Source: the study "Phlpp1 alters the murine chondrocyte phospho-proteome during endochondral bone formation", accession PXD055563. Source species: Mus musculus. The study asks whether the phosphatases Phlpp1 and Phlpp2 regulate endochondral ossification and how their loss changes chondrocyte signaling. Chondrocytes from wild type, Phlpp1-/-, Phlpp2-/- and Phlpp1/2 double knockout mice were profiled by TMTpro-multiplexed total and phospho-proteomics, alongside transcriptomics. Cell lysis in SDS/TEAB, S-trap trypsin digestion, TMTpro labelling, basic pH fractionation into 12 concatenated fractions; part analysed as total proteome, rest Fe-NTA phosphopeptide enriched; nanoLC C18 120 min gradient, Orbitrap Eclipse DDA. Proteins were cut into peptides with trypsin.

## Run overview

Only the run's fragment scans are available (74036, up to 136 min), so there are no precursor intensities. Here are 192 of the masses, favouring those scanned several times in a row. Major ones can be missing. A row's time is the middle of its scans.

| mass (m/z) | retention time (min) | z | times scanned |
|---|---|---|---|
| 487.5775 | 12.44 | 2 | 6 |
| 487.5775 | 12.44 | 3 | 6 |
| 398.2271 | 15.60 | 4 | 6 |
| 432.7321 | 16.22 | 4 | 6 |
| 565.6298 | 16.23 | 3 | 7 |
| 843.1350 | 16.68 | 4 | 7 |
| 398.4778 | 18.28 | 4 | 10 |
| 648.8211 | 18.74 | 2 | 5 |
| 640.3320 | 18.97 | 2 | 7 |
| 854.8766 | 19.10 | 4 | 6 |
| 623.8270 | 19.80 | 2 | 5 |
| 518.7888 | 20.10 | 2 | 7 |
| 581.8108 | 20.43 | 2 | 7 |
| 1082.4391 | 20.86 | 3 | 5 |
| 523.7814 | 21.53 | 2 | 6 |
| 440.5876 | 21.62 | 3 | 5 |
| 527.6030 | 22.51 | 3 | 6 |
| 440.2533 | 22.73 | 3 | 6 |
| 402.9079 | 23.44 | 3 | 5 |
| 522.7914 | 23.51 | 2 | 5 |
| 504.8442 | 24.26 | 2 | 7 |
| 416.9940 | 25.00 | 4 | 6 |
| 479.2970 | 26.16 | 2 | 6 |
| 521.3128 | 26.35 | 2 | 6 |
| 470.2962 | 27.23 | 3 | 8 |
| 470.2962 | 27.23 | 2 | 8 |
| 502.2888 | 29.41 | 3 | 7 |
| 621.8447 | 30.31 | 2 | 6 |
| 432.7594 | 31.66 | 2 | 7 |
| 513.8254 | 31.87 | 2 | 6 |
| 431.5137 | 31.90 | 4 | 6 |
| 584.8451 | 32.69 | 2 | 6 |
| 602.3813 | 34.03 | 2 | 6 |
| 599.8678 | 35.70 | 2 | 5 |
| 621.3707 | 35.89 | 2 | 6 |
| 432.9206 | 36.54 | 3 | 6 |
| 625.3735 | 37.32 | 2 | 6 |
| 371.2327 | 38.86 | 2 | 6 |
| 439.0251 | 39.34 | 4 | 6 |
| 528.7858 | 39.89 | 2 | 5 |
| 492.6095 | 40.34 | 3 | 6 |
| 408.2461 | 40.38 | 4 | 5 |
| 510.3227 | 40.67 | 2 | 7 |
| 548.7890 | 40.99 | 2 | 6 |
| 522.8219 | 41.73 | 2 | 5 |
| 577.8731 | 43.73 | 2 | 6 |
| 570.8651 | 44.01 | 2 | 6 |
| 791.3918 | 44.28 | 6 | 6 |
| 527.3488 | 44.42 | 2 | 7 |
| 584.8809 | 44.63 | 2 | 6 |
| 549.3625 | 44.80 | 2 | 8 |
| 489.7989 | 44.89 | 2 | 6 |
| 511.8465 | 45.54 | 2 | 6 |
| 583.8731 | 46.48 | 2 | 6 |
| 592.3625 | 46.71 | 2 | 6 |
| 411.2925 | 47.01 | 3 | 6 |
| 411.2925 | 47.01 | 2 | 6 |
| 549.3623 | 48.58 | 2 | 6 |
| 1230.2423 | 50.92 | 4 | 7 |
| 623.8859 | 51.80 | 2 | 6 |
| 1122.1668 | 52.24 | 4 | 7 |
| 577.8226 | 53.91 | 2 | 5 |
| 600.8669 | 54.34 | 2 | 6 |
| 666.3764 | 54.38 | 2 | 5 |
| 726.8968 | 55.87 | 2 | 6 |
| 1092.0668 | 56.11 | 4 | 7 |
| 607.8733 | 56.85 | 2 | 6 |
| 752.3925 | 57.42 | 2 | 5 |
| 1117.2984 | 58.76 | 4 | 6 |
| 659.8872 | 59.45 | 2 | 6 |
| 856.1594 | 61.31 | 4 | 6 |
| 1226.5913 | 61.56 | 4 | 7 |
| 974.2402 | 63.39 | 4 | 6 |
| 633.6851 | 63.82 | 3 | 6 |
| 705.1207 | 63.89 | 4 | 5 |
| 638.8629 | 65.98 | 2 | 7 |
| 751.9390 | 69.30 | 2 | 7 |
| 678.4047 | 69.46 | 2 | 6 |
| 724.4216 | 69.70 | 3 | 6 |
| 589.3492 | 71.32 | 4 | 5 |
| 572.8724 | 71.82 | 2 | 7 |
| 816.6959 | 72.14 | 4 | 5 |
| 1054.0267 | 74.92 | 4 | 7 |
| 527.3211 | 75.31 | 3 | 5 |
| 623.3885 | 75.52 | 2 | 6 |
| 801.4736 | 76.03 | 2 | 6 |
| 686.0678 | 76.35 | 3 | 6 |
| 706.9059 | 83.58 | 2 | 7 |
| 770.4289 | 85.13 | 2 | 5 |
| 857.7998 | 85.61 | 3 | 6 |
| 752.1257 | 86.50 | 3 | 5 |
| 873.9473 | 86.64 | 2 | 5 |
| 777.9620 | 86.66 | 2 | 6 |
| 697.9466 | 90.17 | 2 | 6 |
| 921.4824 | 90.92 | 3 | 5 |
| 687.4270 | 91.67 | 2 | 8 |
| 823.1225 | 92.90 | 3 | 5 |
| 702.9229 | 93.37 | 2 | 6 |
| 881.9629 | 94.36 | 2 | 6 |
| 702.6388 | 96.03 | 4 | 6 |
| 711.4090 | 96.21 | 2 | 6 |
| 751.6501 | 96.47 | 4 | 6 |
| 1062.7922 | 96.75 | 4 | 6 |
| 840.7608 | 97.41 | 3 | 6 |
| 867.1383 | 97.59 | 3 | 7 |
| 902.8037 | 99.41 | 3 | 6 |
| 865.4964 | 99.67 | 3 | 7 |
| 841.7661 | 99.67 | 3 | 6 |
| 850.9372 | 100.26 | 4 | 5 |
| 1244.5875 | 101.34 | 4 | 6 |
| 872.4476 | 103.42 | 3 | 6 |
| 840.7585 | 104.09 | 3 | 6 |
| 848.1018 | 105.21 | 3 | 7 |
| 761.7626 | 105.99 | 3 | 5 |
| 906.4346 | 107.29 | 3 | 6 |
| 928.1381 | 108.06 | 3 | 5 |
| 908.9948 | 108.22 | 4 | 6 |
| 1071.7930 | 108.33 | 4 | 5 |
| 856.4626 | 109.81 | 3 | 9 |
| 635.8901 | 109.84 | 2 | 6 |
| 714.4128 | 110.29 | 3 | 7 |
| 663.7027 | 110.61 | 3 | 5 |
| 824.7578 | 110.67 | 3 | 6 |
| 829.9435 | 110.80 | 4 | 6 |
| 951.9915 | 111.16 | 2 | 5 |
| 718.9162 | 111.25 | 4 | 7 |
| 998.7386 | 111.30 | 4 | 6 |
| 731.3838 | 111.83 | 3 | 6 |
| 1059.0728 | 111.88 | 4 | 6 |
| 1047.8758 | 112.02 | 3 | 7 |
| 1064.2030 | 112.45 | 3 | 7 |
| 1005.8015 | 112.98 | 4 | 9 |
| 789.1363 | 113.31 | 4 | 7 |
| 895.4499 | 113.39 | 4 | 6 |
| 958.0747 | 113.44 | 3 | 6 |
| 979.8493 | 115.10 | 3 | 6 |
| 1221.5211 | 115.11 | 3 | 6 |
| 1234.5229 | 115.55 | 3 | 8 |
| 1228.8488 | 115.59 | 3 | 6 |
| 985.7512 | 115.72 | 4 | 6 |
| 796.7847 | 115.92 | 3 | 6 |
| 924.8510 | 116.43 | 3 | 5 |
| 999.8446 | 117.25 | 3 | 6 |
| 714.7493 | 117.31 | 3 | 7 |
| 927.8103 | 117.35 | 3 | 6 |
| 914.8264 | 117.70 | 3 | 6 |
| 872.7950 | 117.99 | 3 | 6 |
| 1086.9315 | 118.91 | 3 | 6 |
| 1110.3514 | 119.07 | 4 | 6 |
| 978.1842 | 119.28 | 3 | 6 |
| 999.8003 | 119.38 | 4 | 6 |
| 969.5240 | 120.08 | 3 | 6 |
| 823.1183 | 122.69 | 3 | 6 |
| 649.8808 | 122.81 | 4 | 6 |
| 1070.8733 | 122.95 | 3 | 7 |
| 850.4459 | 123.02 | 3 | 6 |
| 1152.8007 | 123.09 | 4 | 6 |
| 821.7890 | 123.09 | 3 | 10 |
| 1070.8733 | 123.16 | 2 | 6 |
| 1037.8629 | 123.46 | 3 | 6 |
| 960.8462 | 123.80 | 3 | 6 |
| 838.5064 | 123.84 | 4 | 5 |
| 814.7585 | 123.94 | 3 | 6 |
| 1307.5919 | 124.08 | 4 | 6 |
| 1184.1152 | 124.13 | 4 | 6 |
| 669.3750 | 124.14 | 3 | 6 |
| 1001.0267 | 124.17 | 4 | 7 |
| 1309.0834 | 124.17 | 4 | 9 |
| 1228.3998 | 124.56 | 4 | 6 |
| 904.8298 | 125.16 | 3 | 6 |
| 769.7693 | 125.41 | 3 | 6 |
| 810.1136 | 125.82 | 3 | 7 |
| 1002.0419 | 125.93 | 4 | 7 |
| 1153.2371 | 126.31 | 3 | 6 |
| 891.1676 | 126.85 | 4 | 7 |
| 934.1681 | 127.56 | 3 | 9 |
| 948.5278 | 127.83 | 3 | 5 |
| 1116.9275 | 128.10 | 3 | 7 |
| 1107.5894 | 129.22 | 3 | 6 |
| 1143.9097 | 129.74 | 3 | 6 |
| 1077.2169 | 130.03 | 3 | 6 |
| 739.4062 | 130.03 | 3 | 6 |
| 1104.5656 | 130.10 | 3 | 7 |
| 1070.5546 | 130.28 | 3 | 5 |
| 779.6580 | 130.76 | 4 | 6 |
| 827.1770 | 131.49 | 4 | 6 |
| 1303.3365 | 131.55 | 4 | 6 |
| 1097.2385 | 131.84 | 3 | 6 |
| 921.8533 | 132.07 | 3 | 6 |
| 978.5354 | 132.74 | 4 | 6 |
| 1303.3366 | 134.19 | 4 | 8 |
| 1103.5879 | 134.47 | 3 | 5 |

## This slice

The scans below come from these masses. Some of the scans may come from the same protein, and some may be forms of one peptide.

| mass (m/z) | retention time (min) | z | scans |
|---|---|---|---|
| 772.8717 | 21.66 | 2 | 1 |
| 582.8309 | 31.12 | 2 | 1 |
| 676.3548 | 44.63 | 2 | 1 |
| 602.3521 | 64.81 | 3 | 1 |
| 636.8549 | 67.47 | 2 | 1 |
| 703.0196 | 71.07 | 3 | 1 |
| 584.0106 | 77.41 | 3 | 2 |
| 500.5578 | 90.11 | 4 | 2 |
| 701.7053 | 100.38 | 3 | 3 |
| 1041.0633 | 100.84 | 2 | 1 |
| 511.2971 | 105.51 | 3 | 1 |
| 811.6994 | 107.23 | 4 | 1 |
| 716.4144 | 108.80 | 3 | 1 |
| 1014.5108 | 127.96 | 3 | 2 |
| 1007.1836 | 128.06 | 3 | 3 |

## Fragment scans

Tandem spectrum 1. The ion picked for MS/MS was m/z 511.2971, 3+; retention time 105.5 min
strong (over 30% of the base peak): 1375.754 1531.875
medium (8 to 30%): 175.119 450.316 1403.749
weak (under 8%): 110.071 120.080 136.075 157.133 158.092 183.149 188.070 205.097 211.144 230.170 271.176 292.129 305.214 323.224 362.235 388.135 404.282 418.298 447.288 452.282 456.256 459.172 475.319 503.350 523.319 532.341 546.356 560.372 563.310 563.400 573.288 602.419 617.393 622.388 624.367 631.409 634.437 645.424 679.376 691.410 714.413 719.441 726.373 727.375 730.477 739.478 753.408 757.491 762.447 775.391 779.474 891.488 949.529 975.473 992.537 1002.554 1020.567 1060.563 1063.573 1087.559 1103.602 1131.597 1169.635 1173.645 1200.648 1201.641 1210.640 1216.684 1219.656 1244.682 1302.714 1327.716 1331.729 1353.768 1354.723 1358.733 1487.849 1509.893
Labelled peaks:
- y1 +R, 175.119
- y7, 757.491
- b1 +(+304.21)-F, 452.282
- b2 +A, 523.319
- b3 +T, 624.367
- b4 +E(+21.98), 775.391
- b8, 1131.597
- b9 +I, 1244.682
- y1-NH3, 158.092
- y2-NH3, 271.176
- y7-H2O, 739.478
- y8-NH3, 891.488
- y9-NH3, 992.537
- y10-NH3, 1063.573
- a8, 1103.602
- a9, 1216.684
- precursor, 1531.875
- immonium F, 120.080
- whole tag, 305.214
Proposed sequence: (+304.21)-FATEAAITILR with a sodium ion in place of a proton (+21.982 Da) (unlocalised), low
Source protein: T-complex protein 1 subunit alpha (Tcp1, P11983), if the peptide is right

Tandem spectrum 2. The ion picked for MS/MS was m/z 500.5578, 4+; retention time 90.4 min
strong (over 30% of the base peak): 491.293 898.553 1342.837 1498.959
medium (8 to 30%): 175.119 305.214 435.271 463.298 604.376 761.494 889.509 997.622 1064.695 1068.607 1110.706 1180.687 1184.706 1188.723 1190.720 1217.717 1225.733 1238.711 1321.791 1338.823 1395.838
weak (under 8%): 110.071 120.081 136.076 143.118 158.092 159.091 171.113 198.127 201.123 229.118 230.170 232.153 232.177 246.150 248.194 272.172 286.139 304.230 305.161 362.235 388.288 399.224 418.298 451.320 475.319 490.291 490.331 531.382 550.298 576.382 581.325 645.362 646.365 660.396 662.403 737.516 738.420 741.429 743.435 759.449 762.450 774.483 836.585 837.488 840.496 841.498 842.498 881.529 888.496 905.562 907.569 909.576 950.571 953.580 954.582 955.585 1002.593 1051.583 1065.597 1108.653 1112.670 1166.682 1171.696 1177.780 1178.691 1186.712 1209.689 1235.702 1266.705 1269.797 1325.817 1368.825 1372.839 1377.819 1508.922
Labelled peaks:
- y1 +R, 175.119
- y2 +P, 272.172
- y4 +GK(+304.21), 761.494
- y5 +H, 898.553
- y6 +V, 997.622
- y7 +L, 1110.706
- y8 +D, 1225.733
- y9 +L, 1338.823
- y10 +G, 1395.838
- y11 +I, 1508.922
- b1 +(+304.21)-W, 491.293
- b2 +I, 604.376
- b4 +GL, 774.483
- b5 +D, 889.509
- b6 +L, 1002.593
- b8 +VH, 1238.711
- y1-NH3, 158.092
- y5-NH3, 881.529
- y9-NH3, 1321.791
- y10-H2O, 1377.819
- a1, 463.298
- a2, 576.382
- int IG-CO, 143.118
- int IG, 171.113
- int LD-CO, 201.123
- int LD, 229.118
- int GLD, 286.139
- int IGLD, 399.224
- int GK(+304.21), 490.331
- immonium H, 110.071
- immonium W, 159.091
- whole tag, 305.214
Proposed sequence: (+304.21)-WIGLDLVHGK(+304.21)PR, very high
Source protein: T-complex protein 1 subunit alpha (Tcp1, P11983)

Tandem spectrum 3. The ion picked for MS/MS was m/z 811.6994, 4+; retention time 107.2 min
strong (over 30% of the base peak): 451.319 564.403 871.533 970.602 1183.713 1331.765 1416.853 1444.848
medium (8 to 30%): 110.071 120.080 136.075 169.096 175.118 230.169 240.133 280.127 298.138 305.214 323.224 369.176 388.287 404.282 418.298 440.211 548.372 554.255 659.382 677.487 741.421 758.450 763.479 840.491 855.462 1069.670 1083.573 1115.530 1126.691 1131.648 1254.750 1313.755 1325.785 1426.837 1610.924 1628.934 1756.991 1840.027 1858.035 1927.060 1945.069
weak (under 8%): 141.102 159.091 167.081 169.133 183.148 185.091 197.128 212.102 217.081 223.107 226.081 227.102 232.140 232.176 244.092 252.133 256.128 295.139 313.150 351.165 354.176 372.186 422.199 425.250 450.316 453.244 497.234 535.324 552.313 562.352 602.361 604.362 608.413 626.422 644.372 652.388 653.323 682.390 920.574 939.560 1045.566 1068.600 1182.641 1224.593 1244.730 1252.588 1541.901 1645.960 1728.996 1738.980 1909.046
Labelled peaks:
- y1 +K(+304.21), 451.319
- y2 +L, 564.403
- y3 +I, 677.487
- y5 +NE, 920.574
- b7, 1131.648
- b8 +L, 1244.730
- b9 +S, 1331.765
- b10 +L, 1444.848
- b11 +P, 1541.901
- b12 +S, 1628.934
- b13 +Q, 1756.991
- b14 +T, 1858.035
- b15 +S, 1945.069
- b9-H2O, 1313.755
- b10-H2O, 1426.837
- b12-H2O, 1610.924
- b13-H2O, 1738.980
- b14-H2O, 1840.027
- b15-H2O, 1927.060
- b16-H2O^2+, 1045.566
- a10, 1416.853
- a13, 1728.996
- int PSQ-H2O, 295.139
- int PSQ, 313.150
- immonium Y, 136.075
- whole tag, 305.214
Proposed sequence: (+304.21)-SMLRPLELSLPSQTSYSENEILK(+304.21), very high
Source protein: Uveal autoantigen with coiled-coil domains and ankyrin repeats (Uaca, Q8CGB3)

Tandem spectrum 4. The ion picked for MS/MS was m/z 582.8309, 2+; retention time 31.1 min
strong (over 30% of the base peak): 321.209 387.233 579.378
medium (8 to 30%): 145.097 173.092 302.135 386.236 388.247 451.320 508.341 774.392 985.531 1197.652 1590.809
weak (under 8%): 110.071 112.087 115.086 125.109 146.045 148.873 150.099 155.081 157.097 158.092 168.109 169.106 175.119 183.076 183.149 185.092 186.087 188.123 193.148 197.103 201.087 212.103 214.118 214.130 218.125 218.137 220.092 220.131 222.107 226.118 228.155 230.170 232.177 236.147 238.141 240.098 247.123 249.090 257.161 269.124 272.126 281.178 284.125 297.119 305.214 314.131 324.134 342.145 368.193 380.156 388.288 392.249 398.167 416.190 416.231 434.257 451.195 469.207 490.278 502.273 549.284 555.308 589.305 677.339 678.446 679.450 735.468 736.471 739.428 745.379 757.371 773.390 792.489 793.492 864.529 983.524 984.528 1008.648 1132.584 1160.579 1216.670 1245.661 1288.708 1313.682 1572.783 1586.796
Labelled peaks:
- y1 +K(+304.21), 451.320
- y2 +G, 508.341
- y3 +A, 579.378
- y4 +V, 678.446
- y5 +G, 735.468
- y6 +G, 792.489
- b2 +TA, 173.092
- b3 +E, 302.135
- b2-H2O, 155.081
- b3-H2O, 284.125
- b6-H2O, 469.207
- a2, 145.097
- int AGG, 186.087
- int GGV, 214.118
- int AEA, 272.126
- whole tag, 305.214
Proposed sequence: TAEAGGVAGK(+304.21), very high
Source protein: Poly [ADP-ribose] polymerase 1 (Parp1, P11103)

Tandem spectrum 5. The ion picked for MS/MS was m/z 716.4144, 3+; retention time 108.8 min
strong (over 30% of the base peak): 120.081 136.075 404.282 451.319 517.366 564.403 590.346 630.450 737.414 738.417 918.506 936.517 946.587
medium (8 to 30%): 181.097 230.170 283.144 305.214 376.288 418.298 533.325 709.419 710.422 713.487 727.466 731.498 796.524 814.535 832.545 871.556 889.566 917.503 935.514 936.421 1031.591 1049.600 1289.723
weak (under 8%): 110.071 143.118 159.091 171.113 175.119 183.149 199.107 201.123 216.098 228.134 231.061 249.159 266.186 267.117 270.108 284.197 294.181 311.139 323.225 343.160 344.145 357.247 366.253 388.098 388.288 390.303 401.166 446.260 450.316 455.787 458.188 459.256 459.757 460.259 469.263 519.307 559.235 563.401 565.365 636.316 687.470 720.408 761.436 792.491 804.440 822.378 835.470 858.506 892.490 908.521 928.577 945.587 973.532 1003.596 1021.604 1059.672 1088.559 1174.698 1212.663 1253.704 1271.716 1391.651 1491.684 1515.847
Labelled peaks:
- y1 +K(+304.21), 451.319
- y2 +L, 564.403
- y3 +Y, 727.466
- y4 +M, 858.506
- y5 +D, 973.532
- y6 +D, 1088.559
- b1 +(+304.21)-V, 404.282
- b2 +I, 517.366
- b3 +L, 630.450
- b4 +T, 731.498
- b5 +T, 832.545
- b6 +G, 889.566
- b7 +G, 946.587
- b8 +I, 1059.672
- b9 +D, 1174.698
- b10 +D, 1289.723
- b4-H2O, 713.487
- b5-H2O, 814.535
- b6-H2O, 871.556
- b7-H2O, 928.577
- b10-H2O, 1271.716
- a1, 376.288
- int GI-CO, 143.118
- int GI, 171.113
- int TGG, 216.098
- int GGI, 228.134
- int DD, 231.061
- int GGID, 343.160
- int IDD, 344.145
- int GIDD, 401.166
- immonium Y, 136.075
- whole tag, 305.214
Proposed sequence: (+304.21)-VILTTGGIDDMYLK(+304.21), very high
Source protein: T-complex protein 1 subunit alpha (Tcp1, P11983)

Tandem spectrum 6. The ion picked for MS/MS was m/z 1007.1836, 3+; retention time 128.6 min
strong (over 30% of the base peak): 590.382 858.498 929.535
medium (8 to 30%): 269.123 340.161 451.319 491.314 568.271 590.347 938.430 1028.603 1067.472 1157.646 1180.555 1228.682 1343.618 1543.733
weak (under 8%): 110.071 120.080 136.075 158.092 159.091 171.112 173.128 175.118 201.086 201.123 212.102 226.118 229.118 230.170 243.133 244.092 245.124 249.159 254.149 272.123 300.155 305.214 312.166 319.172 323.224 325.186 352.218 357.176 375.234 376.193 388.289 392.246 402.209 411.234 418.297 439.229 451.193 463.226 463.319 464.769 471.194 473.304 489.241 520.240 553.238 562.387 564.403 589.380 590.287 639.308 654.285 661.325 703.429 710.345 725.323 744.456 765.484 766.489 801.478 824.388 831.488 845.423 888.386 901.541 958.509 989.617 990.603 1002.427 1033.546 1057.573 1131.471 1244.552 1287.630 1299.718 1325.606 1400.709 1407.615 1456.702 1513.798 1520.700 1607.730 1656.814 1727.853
Labelled peaks:
- y1 +R, 175.118
- y3 +GS, 319.172
- y5 +SM(+15.99), 553.238
- y6 +T, 654.285
- y7 +A, 725.323
- y8 +Y, 888.386
- y9 +N, 1002.427
- y10 +E, 1131.471
- y11 +L, 1244.552
- y12 +Y, 1407.615
- y13 +I, 1520.700
- y14 +S, 1607.730
- b1 +(+304.21)-S, 392.246
- b2 +V, 491.314
- b3 +V, 590.382
- b5 +PG, 744.456
- b6 +G, 801.478
- b7 +G, 858.498
- b8 +A, 929.535
- b9 +V, 1028.603
- b10 +E, 1157.646
- b11 +A, 1228.682
- b12 +A, 1299.718
- y1-NH3, 158.092
- y2-NH3, 245.124
- y4-CH4SO, 402.209
- y5-CH4SO, 489.241
- y6-CH4SO, 590.287
- y7-CH4SO, 661.325
- y8-CH4SO, 824.388
- y9-CH4SO, 938.430
- y10-CH4SO, 1067.472
- y11-CH4SO, 1180.555
- y12-CH4SO, 1343.618
- y13-CH4SO, 1456.702
- y14-CH4SO, 1543.733
- y15-CH4SO, 1656.814
- y16-CH4SO, 1727.853
- b2-H2O, 473.304
- a2, 463.319
- a3, 562.387
- a8, 901.541
- int AV, 171.112
- int LS-CO, 173.128
- int EA, 201.086
- int LS, 201.123
- int PGG, 212.102
- int VE, 229.118
- int LE, 243.133
- int EN, 244.092
- int VPG, 254.149
- int PGGG, 269.123
- int EAA, 272.123
- int AVE, 300.155
- int PGGGA, 340.161
- int LEN, 357.176
- int PGGGAV, 439.229
- int YLEN, 520.240
- immonium Y, 136.075
- whole tag, 305.214
Proposed sequence: (+304.21)-SVVPGGGAVEAALSIYLENYATSM(+15.99)GSR, very high
Source protein: T-complex protein 1 subunit alpha (Tcp1, P11983)

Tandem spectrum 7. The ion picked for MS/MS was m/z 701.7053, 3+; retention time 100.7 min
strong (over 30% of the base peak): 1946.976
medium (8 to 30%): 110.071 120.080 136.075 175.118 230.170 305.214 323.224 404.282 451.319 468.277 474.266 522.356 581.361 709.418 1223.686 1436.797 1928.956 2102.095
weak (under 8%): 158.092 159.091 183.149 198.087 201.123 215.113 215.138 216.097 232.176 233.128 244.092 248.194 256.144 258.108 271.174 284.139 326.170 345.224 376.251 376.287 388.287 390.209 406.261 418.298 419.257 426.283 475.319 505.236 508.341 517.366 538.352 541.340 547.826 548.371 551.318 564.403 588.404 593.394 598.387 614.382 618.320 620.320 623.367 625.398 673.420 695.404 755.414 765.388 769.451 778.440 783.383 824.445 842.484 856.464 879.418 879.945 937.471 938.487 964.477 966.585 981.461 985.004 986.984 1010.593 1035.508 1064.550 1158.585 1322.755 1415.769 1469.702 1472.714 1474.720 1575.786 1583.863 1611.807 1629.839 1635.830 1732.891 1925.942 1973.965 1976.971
Labelled peaks:
- y1 +R, 175.118
- y3 +LG, 345.224
- y4 +E, 474.266
- y14, 1635.830
- b1 +(+304.21)-Y, 468.277
- b2 +I, 581.361
- b3 +N, 695.404
- b4 +E, 824.445
- b5 +N, 938.487
- b11, 1629.839
- y1-NH3, 158.092
- y2-NH3, 215.113
- y9-NH3, 1035.508
- immonium Y, 136.075
- whole tag, 305.214
Proposed sequence: (+304.21)-YINENLIINTDELGR and a sodium ion in place of a proton (+21.982 Da), position not fixed by the fragments, moderate
Source protein: T-complex protein 1 subunit alpha (Tcp1, P11983), if the peptide is right

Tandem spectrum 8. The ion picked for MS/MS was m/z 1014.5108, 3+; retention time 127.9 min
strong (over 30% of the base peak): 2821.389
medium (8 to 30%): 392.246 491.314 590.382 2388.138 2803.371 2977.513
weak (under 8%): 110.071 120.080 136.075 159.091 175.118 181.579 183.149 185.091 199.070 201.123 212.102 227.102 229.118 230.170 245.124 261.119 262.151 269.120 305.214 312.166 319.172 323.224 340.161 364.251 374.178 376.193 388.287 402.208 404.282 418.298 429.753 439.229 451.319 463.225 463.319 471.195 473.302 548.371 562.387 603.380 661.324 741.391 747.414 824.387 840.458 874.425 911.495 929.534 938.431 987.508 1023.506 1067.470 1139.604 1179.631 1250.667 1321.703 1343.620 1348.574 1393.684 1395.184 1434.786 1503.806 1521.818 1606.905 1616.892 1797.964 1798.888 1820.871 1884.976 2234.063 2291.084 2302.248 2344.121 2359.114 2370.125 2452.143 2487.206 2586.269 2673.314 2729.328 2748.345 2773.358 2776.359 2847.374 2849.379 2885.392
Against scan 6, the neutral mass is about 21.98 Da heavier. The peaks in common include scan 6's b1, b2, b3, b8, y1 and y3. Shifted by that mass: that scan's b10 to 1179.631, b11 to 1250.667, b12 to 1321.703.
Labelled peaks:
- y1 +R, 175.118
- y2 +S, 262.151
- y3 +G, 319.172
- y24, 2452.143
- b1 +(+304.21)-S, 392.246
- b2 +V, 491.314
- b3 +V, 590.382
- b8, 929.534
- b10 +VE(+21.98), 1179.631
- b11 +A, 1250.667
- b12 +A, 1321.703
- b13 +L, 1434.786
- b14 +S, 1521.818
- b16 +IY, 1797.964
- y2-NH3, 245.124
- y4-CH4SO, 402.208
- y7-CH4SO, 661.324
- y8-CH4SO, 824.387
- y9-CH4SO, 938.431
- y10-CH4SO, 1067.470
- y12-CH4SO, 1343.620
- y17-CH4SO, 1798.888
- y22-CH4SO, 2234.063
- y23-CH4SO, 2291.084
- y24-CH4SO, 2388.138
- y25-CH4SO, 2487.206
- y26-CH4SO, 2586.269
- b2-H2O, 473.302
- b14-H2O, 1503.806
- b15-H2O, 1616.892
- b26-H2O, 2849.379
- a1, 364.251
- a2, 463.319
- a3, 562.387
- int PGG, 212.102
- int PGGGA, 340.161
- int PGGGAV, 439.229
- immonium Y, 136.075
- whole tag, 305.214
Proposed sequence: (+304.21)-SVVPGGGAVEAALSIYLENYATSM(+15.99)GSR plus a sodium ion in place of a proton (+21.982 Da), site not determined, high
Source protein: T-complex protein 1 subunit alpha (Tcp1, P11983)

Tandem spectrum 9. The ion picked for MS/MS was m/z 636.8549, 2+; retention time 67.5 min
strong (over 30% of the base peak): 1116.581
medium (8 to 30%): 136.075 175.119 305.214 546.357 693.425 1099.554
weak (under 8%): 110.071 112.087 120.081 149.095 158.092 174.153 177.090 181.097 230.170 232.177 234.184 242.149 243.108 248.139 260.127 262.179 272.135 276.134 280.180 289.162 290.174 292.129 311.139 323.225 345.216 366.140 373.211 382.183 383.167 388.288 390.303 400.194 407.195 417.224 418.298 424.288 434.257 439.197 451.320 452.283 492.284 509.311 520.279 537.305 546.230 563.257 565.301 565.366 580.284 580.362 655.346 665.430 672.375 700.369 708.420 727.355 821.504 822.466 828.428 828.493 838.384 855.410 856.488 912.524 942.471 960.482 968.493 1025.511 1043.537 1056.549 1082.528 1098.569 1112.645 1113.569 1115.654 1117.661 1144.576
Labelled peaks:
- y1 +R, 175.119
- y2 +N, 289.162
- y3 +Q, 417.224
- y4 +Y, 580.284
- y5 +F, 727.355
- y6 +Q, 855.410
- b1 +(+304.21)-L, 418.298
- b2 +Q, 546.357
- b3 +F, 693.425
- b4 +Y, 856.488
- y1-NH3, 158.092
- y2-NH3, 272.135
- y3-NH3, 400.194
- y4-NH3, 563.257
- y6-NH3, 838.384
- a1, 390.303
- a3, 665.430
- a4, 828.493
- int QFY, 439.197
- immonium R-NH3, 112.087
- immonium F, 120.081
- immonium Y, 136.075
- whole tag, 305.214
Proposed sequence: (+304.21)-LQFYQNR, very high

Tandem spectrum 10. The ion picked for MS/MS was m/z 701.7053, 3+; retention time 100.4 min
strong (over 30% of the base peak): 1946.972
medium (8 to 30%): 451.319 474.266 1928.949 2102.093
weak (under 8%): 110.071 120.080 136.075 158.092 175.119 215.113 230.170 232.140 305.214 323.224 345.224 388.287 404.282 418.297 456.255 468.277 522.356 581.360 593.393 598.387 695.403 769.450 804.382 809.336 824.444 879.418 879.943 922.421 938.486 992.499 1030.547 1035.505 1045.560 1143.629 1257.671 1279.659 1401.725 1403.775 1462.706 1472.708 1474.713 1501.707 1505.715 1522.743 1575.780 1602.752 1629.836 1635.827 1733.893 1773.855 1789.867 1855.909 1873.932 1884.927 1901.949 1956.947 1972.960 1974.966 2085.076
Labelled peaks:
- y1 +R, 175.119
- y2 +G, 232.140
- y3 +L, 345.224
- y4 +E, 474.266
- y7 +NTD, 804.382
- y9 +II, 1030.547
- y10 +L, 1143.629
- y11 +N, 1257.671
- y13 +NE(+21.98), 1522.743
- y14 +I, 1635.827
- b1 +(+304.21)-Y, 468.277
- b2 +I, 581.360
- b3 +N, 695.403
- b11, 1629.836
- y1-NH3, 158.092
- y2-NH3, 215.113
- y4-H2O, 456.255
- y13-NH3, 1505.715
- immonium Y, 136.075
- whole tag, 305.214
Proposed sequence: (+304.21)-YINENLIINTDELGR with a sodium ion in place of a proton (+21.982 Da) (unlocalised), high
Source protein: T-complex protein 1 subunit alpha (Tcp1, P11983)

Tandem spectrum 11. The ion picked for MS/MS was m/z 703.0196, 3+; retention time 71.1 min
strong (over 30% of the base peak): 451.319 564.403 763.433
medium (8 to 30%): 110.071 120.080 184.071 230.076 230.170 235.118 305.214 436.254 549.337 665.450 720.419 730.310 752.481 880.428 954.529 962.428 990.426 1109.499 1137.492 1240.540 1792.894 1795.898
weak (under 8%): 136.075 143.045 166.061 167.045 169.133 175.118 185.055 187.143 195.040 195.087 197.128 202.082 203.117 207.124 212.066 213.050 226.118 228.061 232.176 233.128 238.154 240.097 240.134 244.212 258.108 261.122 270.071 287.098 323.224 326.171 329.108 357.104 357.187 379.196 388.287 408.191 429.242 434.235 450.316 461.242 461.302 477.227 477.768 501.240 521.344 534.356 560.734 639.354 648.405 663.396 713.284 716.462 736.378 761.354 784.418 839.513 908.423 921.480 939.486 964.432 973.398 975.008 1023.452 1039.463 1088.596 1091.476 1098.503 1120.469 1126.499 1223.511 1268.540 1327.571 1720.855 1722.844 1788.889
Labelled peaks:
- y1 +K(+304.21), 451.319
- y2 +L, 564.403
- y3 +T, 665.450
- y4 +S, 752.481
- y5 +S, 839.513
- y14^2+, 939.486
- b2 +ND, 230.076
- b3 +G, 287.098
- b7, 730.310
- b9 +PY, 990.426
- b10 +F, 1137.492
- b11 +M, 1268.540
- b2-H2O, 212.066
- b2-NH3, 213.050
- b3-NH3, 270.071
- b4-NH3, 357.104
- b7-NH3, 713.284
- b9-NH3, 973.398
- b10-NH3, 1120.469
- b10-NH3^2+, 560.734
- a2, 202.082
- a9, 962.428
- a10, 1109.499
- a11, 1240.540
- int AER, 357.187
- int PYF, 408.191
- immonium F, 120.080
- immonium Y, 136.075
- whole tag, 305.214
Proposed sequence: NDGSAERPYFMSSTLK(+304.21), very high
Source protein: Choline transporter-like protein 2 (Slc44a2, Q8BY89)

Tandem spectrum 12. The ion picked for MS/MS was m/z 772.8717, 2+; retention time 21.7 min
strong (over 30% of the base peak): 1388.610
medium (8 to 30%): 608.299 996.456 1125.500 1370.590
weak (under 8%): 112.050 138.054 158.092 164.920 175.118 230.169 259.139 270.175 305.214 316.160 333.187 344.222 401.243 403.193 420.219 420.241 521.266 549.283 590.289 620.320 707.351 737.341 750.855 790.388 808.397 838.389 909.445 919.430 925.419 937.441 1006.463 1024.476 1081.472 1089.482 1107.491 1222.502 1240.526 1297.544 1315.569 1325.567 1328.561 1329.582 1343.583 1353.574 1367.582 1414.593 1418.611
Labelled peaks:
- y1 +R, 175.118
- y3 +GT, 333.187
- y4 +S, 420.219
- y5 +T, 521.266
- y6 +S, 608.299
- y7 +E, 737.341
- y8 +T, 838.389
- y9 +S, 925.419
- y10 +A, 996.456
- y11 +E, 1125.500
- b1 +(+304.21)-D, 420.241
- b2 +E, 549.283
- b3 +A, 620.320
- b4 +S, 707.351
- b5 +T, 808.397
- b6 +E, 937.441
- b7 +S, 1024.476
- y1-NH3, 158.092
- y2-NH3, 259.139
- y3-NH3, 316.160
- y4-NH3, 403.193
- y6-H2O, 590.289
- b5-H2O, 790.388
- b6-H2O, 919.430
- b7-H2O, 1006.463
- a6, 909.445
- whole tag, 305.214
Proposed sequence: (+304.21)-DEASTESTSGTR, very high
Source protein: Armadillo repeat containing, X-linked 4 (Armcx4, E9PWM3)

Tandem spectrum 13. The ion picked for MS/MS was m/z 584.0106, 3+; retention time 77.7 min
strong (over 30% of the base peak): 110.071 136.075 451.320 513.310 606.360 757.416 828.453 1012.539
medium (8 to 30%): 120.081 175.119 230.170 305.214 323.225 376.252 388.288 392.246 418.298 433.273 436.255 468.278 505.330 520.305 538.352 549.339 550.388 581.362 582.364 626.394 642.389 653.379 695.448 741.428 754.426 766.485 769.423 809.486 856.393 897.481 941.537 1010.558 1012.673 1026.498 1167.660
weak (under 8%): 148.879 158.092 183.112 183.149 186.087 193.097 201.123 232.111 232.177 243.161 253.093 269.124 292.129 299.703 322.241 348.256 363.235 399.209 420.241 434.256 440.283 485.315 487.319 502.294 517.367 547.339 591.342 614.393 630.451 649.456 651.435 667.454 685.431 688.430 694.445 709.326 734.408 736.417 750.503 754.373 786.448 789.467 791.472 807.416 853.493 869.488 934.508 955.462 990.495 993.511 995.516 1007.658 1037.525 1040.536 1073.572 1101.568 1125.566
Labelled peaks:
- y1 +K(+304.21), 451.320
- y2 +V, 550.388
- y3 +V, 649.456
- y4 +C(+57.02), 809.486
- b1 +(+304.21)-S, 392.246
- b2 +L, 505.330
- b3 +H, 642.389
- b4 +D, 757.416
- b5 +A, 828.453
- b6 +L, 941.537
- b7 +C(+57.02), 1101.568
- y4-H2O, 791.472
- b2-H2O, 487.319
- a3, 614.393
- a7, 1073.572
- immonium H, 110.071
- whole tag, 305.214
Proposed sequence: (+304.21)-SLHDALC(+57.02)VVK(+304.21), very high
Source protein: T-complex protein 1 subunit alpha (Tcp1, P11983)

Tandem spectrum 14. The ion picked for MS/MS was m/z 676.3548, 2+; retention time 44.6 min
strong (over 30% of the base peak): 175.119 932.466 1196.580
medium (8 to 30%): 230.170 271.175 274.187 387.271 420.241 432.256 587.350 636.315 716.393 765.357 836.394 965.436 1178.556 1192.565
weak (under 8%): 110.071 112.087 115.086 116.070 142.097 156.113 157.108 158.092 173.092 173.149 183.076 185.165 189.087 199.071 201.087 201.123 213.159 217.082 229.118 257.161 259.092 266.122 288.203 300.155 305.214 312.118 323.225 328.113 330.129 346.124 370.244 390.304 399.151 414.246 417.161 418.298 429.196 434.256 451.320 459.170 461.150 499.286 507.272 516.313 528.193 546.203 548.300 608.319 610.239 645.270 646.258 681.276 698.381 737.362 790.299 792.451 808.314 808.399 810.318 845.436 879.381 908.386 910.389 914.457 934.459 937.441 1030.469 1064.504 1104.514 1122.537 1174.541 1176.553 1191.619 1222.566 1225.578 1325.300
Labelled peaks:
- y1 +R, 175.119
- y2 +I, 288.203
- y3 +V, 387.271
- y4 +E, 516.313
- y5 +A, 587.350
- y6 +E, 716.393
- y7 +E, 845.436
- y8 +S, 932.466
- b1 +(+304.21)-D, 420.241
- b2 +S, 507.272
- b3 +E, 636.315
- b4 +E, 765.357
- b5 +A, 836.394
- b6 +E, 965.436
- b7 +V, 1064.504
- y1-H2O, 157.108
- y1-NH3, 158.092
- y2-NH3, 271.175
- y3-NH3, 370.244
- y4-NH3, 499.286
- y6-H2O, 698.381
- y8-H2O, 914.457
- a3, 608.319
- a4, 737.362
- a5, 808.399
- a6, 937.441
- int EA-CO, 173.092
- int EA-H2O, 183.076
- int VI-CO, 185.165
- int SE-CO, 189.087
- int SE-H2O, 199.071
- int EA, 201.087
- int EV-CO, 201.123
- int VI, 213.159
- int SE, 217.082
- int EV, 229.118
- int EE, 259.092
- int AEV, 300.155
- int EEA-H2O, 312.118
- int SEE-H2O, 328.113
- int EEA, 330.129
- int SEE, 346.124
- int SEEA, 417.161
- int EAEV, 429.196
- int EEAE, 459.170
- immonium R-NH3, 112.087
- whole tag, 305.214
Proposed sequence: (+304.21)-DSEEAEVIR, very high
Source protein: Poly [ADP-ribose] polymerase 1 (Parp1, P11103)

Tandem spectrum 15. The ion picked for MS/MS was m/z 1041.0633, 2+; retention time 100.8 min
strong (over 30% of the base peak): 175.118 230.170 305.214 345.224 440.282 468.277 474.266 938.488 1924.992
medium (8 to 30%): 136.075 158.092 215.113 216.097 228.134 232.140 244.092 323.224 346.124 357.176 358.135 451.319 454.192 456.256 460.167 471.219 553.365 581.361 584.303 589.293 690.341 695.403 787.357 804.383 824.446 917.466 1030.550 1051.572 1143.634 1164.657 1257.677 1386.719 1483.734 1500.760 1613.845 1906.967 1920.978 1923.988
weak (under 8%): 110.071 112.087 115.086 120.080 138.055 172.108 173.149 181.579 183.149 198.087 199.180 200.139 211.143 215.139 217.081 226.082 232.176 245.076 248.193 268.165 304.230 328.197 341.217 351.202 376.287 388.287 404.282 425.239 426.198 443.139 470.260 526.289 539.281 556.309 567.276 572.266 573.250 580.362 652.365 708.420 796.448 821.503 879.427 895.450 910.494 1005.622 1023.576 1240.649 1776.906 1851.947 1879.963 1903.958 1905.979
Compared with scan 10, the neutral mass is about 21.98 Da lighter. Recurring here: scan 10's y1, y2, y3, y4, y7, y9, y10 and y11. Moved by the same mass: that scan's y13 to 1500.760, y14 to 1613.845.
Labelled peaks:
- y1 +R, 175.118
- y2 +G, 232.140
- y3 +L, 345.224
- y4 +E, 474.266
- y5 +D, 589.293
- y6 +T, 690.341
- y7 +N, 804.383
- y8 +I, 917.466
- y9 +I, 1030.550
- y10 +L, 1143.634
- y11 +N, 1257.677
- y12 +E, 1386.719
- y13 +N, 1500.760
- y14 +I, 1613.845
- b1 +(+304.21)-Y, 468.277
- b2 +I, 581.361
- b3 +N, 695.403
- b4 +E, 824.446
- b5 +N, 938.488
- b6 +L, 1051.572
- b7 +I, 1164.657
- y1-NH3, 158.092
- y2-NH3, 215.113
- y3-NH3, 328.197
- y4-H2O, 456.256
- y5-NH3, 572.266
- y7-NH3, 787.357
- y11-NH3, 1240.649
- y13-NH3, 1483.734
- a1, 440.282
- a2, 553.365
- a4, 796.448
- a5, 910.494
- a6, 1023.576
- int NT-H2O, 198.087
- int IN-CO, 200.139
- int NT, 216.097
- int TD, 217.081
- int NE-H2O, 226.082
- int IN, 228.134
- int NE, 244.092
- int DE, 245.076
- int NLI, 341.217
- int TDE, 346.124
- int INE, 357.176
- int NEN, 358.135
- int NTDE, 460.167
- int ENLI, 470.260
- int INEN, 471.219
- immonium R-NH3, 112.087
- immonium Y, 136.075
- whole tag, 305.214
Proposed sequence: (+304.21)-YINENLIINTDELGR, very high
Source protein: T-complex protein 1 subunit alpha (Tcp1, P11983)

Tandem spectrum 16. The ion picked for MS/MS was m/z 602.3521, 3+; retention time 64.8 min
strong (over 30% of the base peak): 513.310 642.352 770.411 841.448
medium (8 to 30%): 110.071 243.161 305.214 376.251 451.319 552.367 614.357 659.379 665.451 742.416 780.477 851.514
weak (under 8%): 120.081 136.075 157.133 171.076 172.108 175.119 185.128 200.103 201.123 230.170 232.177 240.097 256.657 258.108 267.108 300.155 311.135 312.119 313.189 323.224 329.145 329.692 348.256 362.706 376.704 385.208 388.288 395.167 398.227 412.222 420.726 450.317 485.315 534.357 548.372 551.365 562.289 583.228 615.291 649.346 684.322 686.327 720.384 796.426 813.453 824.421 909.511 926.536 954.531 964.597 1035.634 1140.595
Labelled peaks:
- y1 +K(+304.21), 451.319
- y2 +T, 552.367
- y3 +L, 665.451
- y4 +D, 780.477
- y5 +A, 851.514
- y6 +L, 964.597
- y7 +A, 1035.634
- b1 +(+304.21)-A, 376.251
- b2 +H, 513.310
- b3 +E, 642.352
- b4 +Q, 770.411
- b5 +A, 841.448
- b6 +L, 954.531
- b8 +AD, 1140.595
- y2-H2O, 534.357
- b4-H2O^2+, 376.704
- b5-NH3, 824.421
- b5-H2O^2+, 412.222
- b8-NH3^2+, 562.289
- a1, 348.256
- a2, 485.315
- a3, 614.357
- a4, 742.416
- a5, 813.453
- a6, 926.536
- int AL-CO, 157.133
- int QA-CO, 172.108
- int AL, 185.128
- int QA, 200.103
- int EQ-H2O, 240.097
- int EQ, 258.108
- int HE, 267.108
- int LAD, 300.155
- int EQA-H2O, 311.135
- int QAL, 313.189
- int EQA, 329.145
- int HEQ, 395.167
- immonium H, 110.071
- whole tag, 305.214
Proposed sequence: (+304.21)-AHEQALADLTK(+304.21), very high
Source protein: Superkiller complex protein 2 (Skic2, Q6NZR5)

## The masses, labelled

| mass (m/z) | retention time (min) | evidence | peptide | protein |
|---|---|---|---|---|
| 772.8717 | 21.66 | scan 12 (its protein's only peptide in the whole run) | (+304.21)-DEASTESTSGTR | Armcx4 (rests on one peptide) |
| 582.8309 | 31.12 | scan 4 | TAEAGGVAGK(+304.21) | Parp1 |
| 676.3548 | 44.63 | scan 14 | (+304.21)-DSEEAEVIR | Parp1 |
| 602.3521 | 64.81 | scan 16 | (+304.21)-AHEQALADLTK(+304.21) | Skic2 |
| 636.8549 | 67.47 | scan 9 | (+304.21)-LQFYQNR | - |
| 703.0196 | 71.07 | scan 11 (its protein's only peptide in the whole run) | NDGSAERPYFMSSTLK(+304.21) | Slc44a2 (rests on one peptide) |
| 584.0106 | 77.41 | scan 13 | (+304.21)-SLHDALC(+57.02)VVK(+304.21) | Tcp1 |
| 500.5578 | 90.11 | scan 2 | (+304.21)-WIGLDLVHGK(+304.21)PR | Tcp1 |
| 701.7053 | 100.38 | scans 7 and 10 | (+304.21)-YINENLIINTDELGR and a sodium ion in place of a proton (+21.982 Da), position not fixed by the fragments | Tcp1 |
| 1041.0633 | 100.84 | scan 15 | (+304.21)-YINENLIINTDELGR | Tcp1 |
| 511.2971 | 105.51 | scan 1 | (+304.21)-FATEAAITILR and a sodium ion in place of a proton (+21.982 Da), position not fixed by the fragments (only a guess) | Tcp1, if the peptide is right |
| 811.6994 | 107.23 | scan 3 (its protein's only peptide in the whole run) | (+304.21)-SMLRPLELSLPSQTSYSENEILK(+304.21) | Uaca (rests on one peptide) |
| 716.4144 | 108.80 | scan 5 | (+304.21)-VILTTGGIDDMYLK(+304.21) | Tcp1 |
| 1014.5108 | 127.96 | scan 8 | (+304.21)-SVVPGGGAVEAALSIYLENYATSM(+15.99)GSR, carrying a sodium ion in place of a proton (+21.982 Da) at an undetermined site | Tcp1 |
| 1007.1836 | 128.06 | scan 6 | (+304.21)-SVVPGGGAVEAALSIYLENYATSM(+15.99)GSR | Tcp1 |

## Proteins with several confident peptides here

- Scans 2, 5, 6, 8, 10, 13 and 15: 5 peptides of T-complex protein 1 subunit alpha (Tcp1, P11983). These scans cover residues 131-145, 285-298, 391-400, 407-433 and 485-496 of its 556 residues. Scans 1 and 7 may belong here too.
- Scans 4 and 14: 2 peptides of Poly [ADP-ribose] polymerase 1 (Parp1, P11103). These scans cover residues 88-97 and 806-814 of its 1013 residues.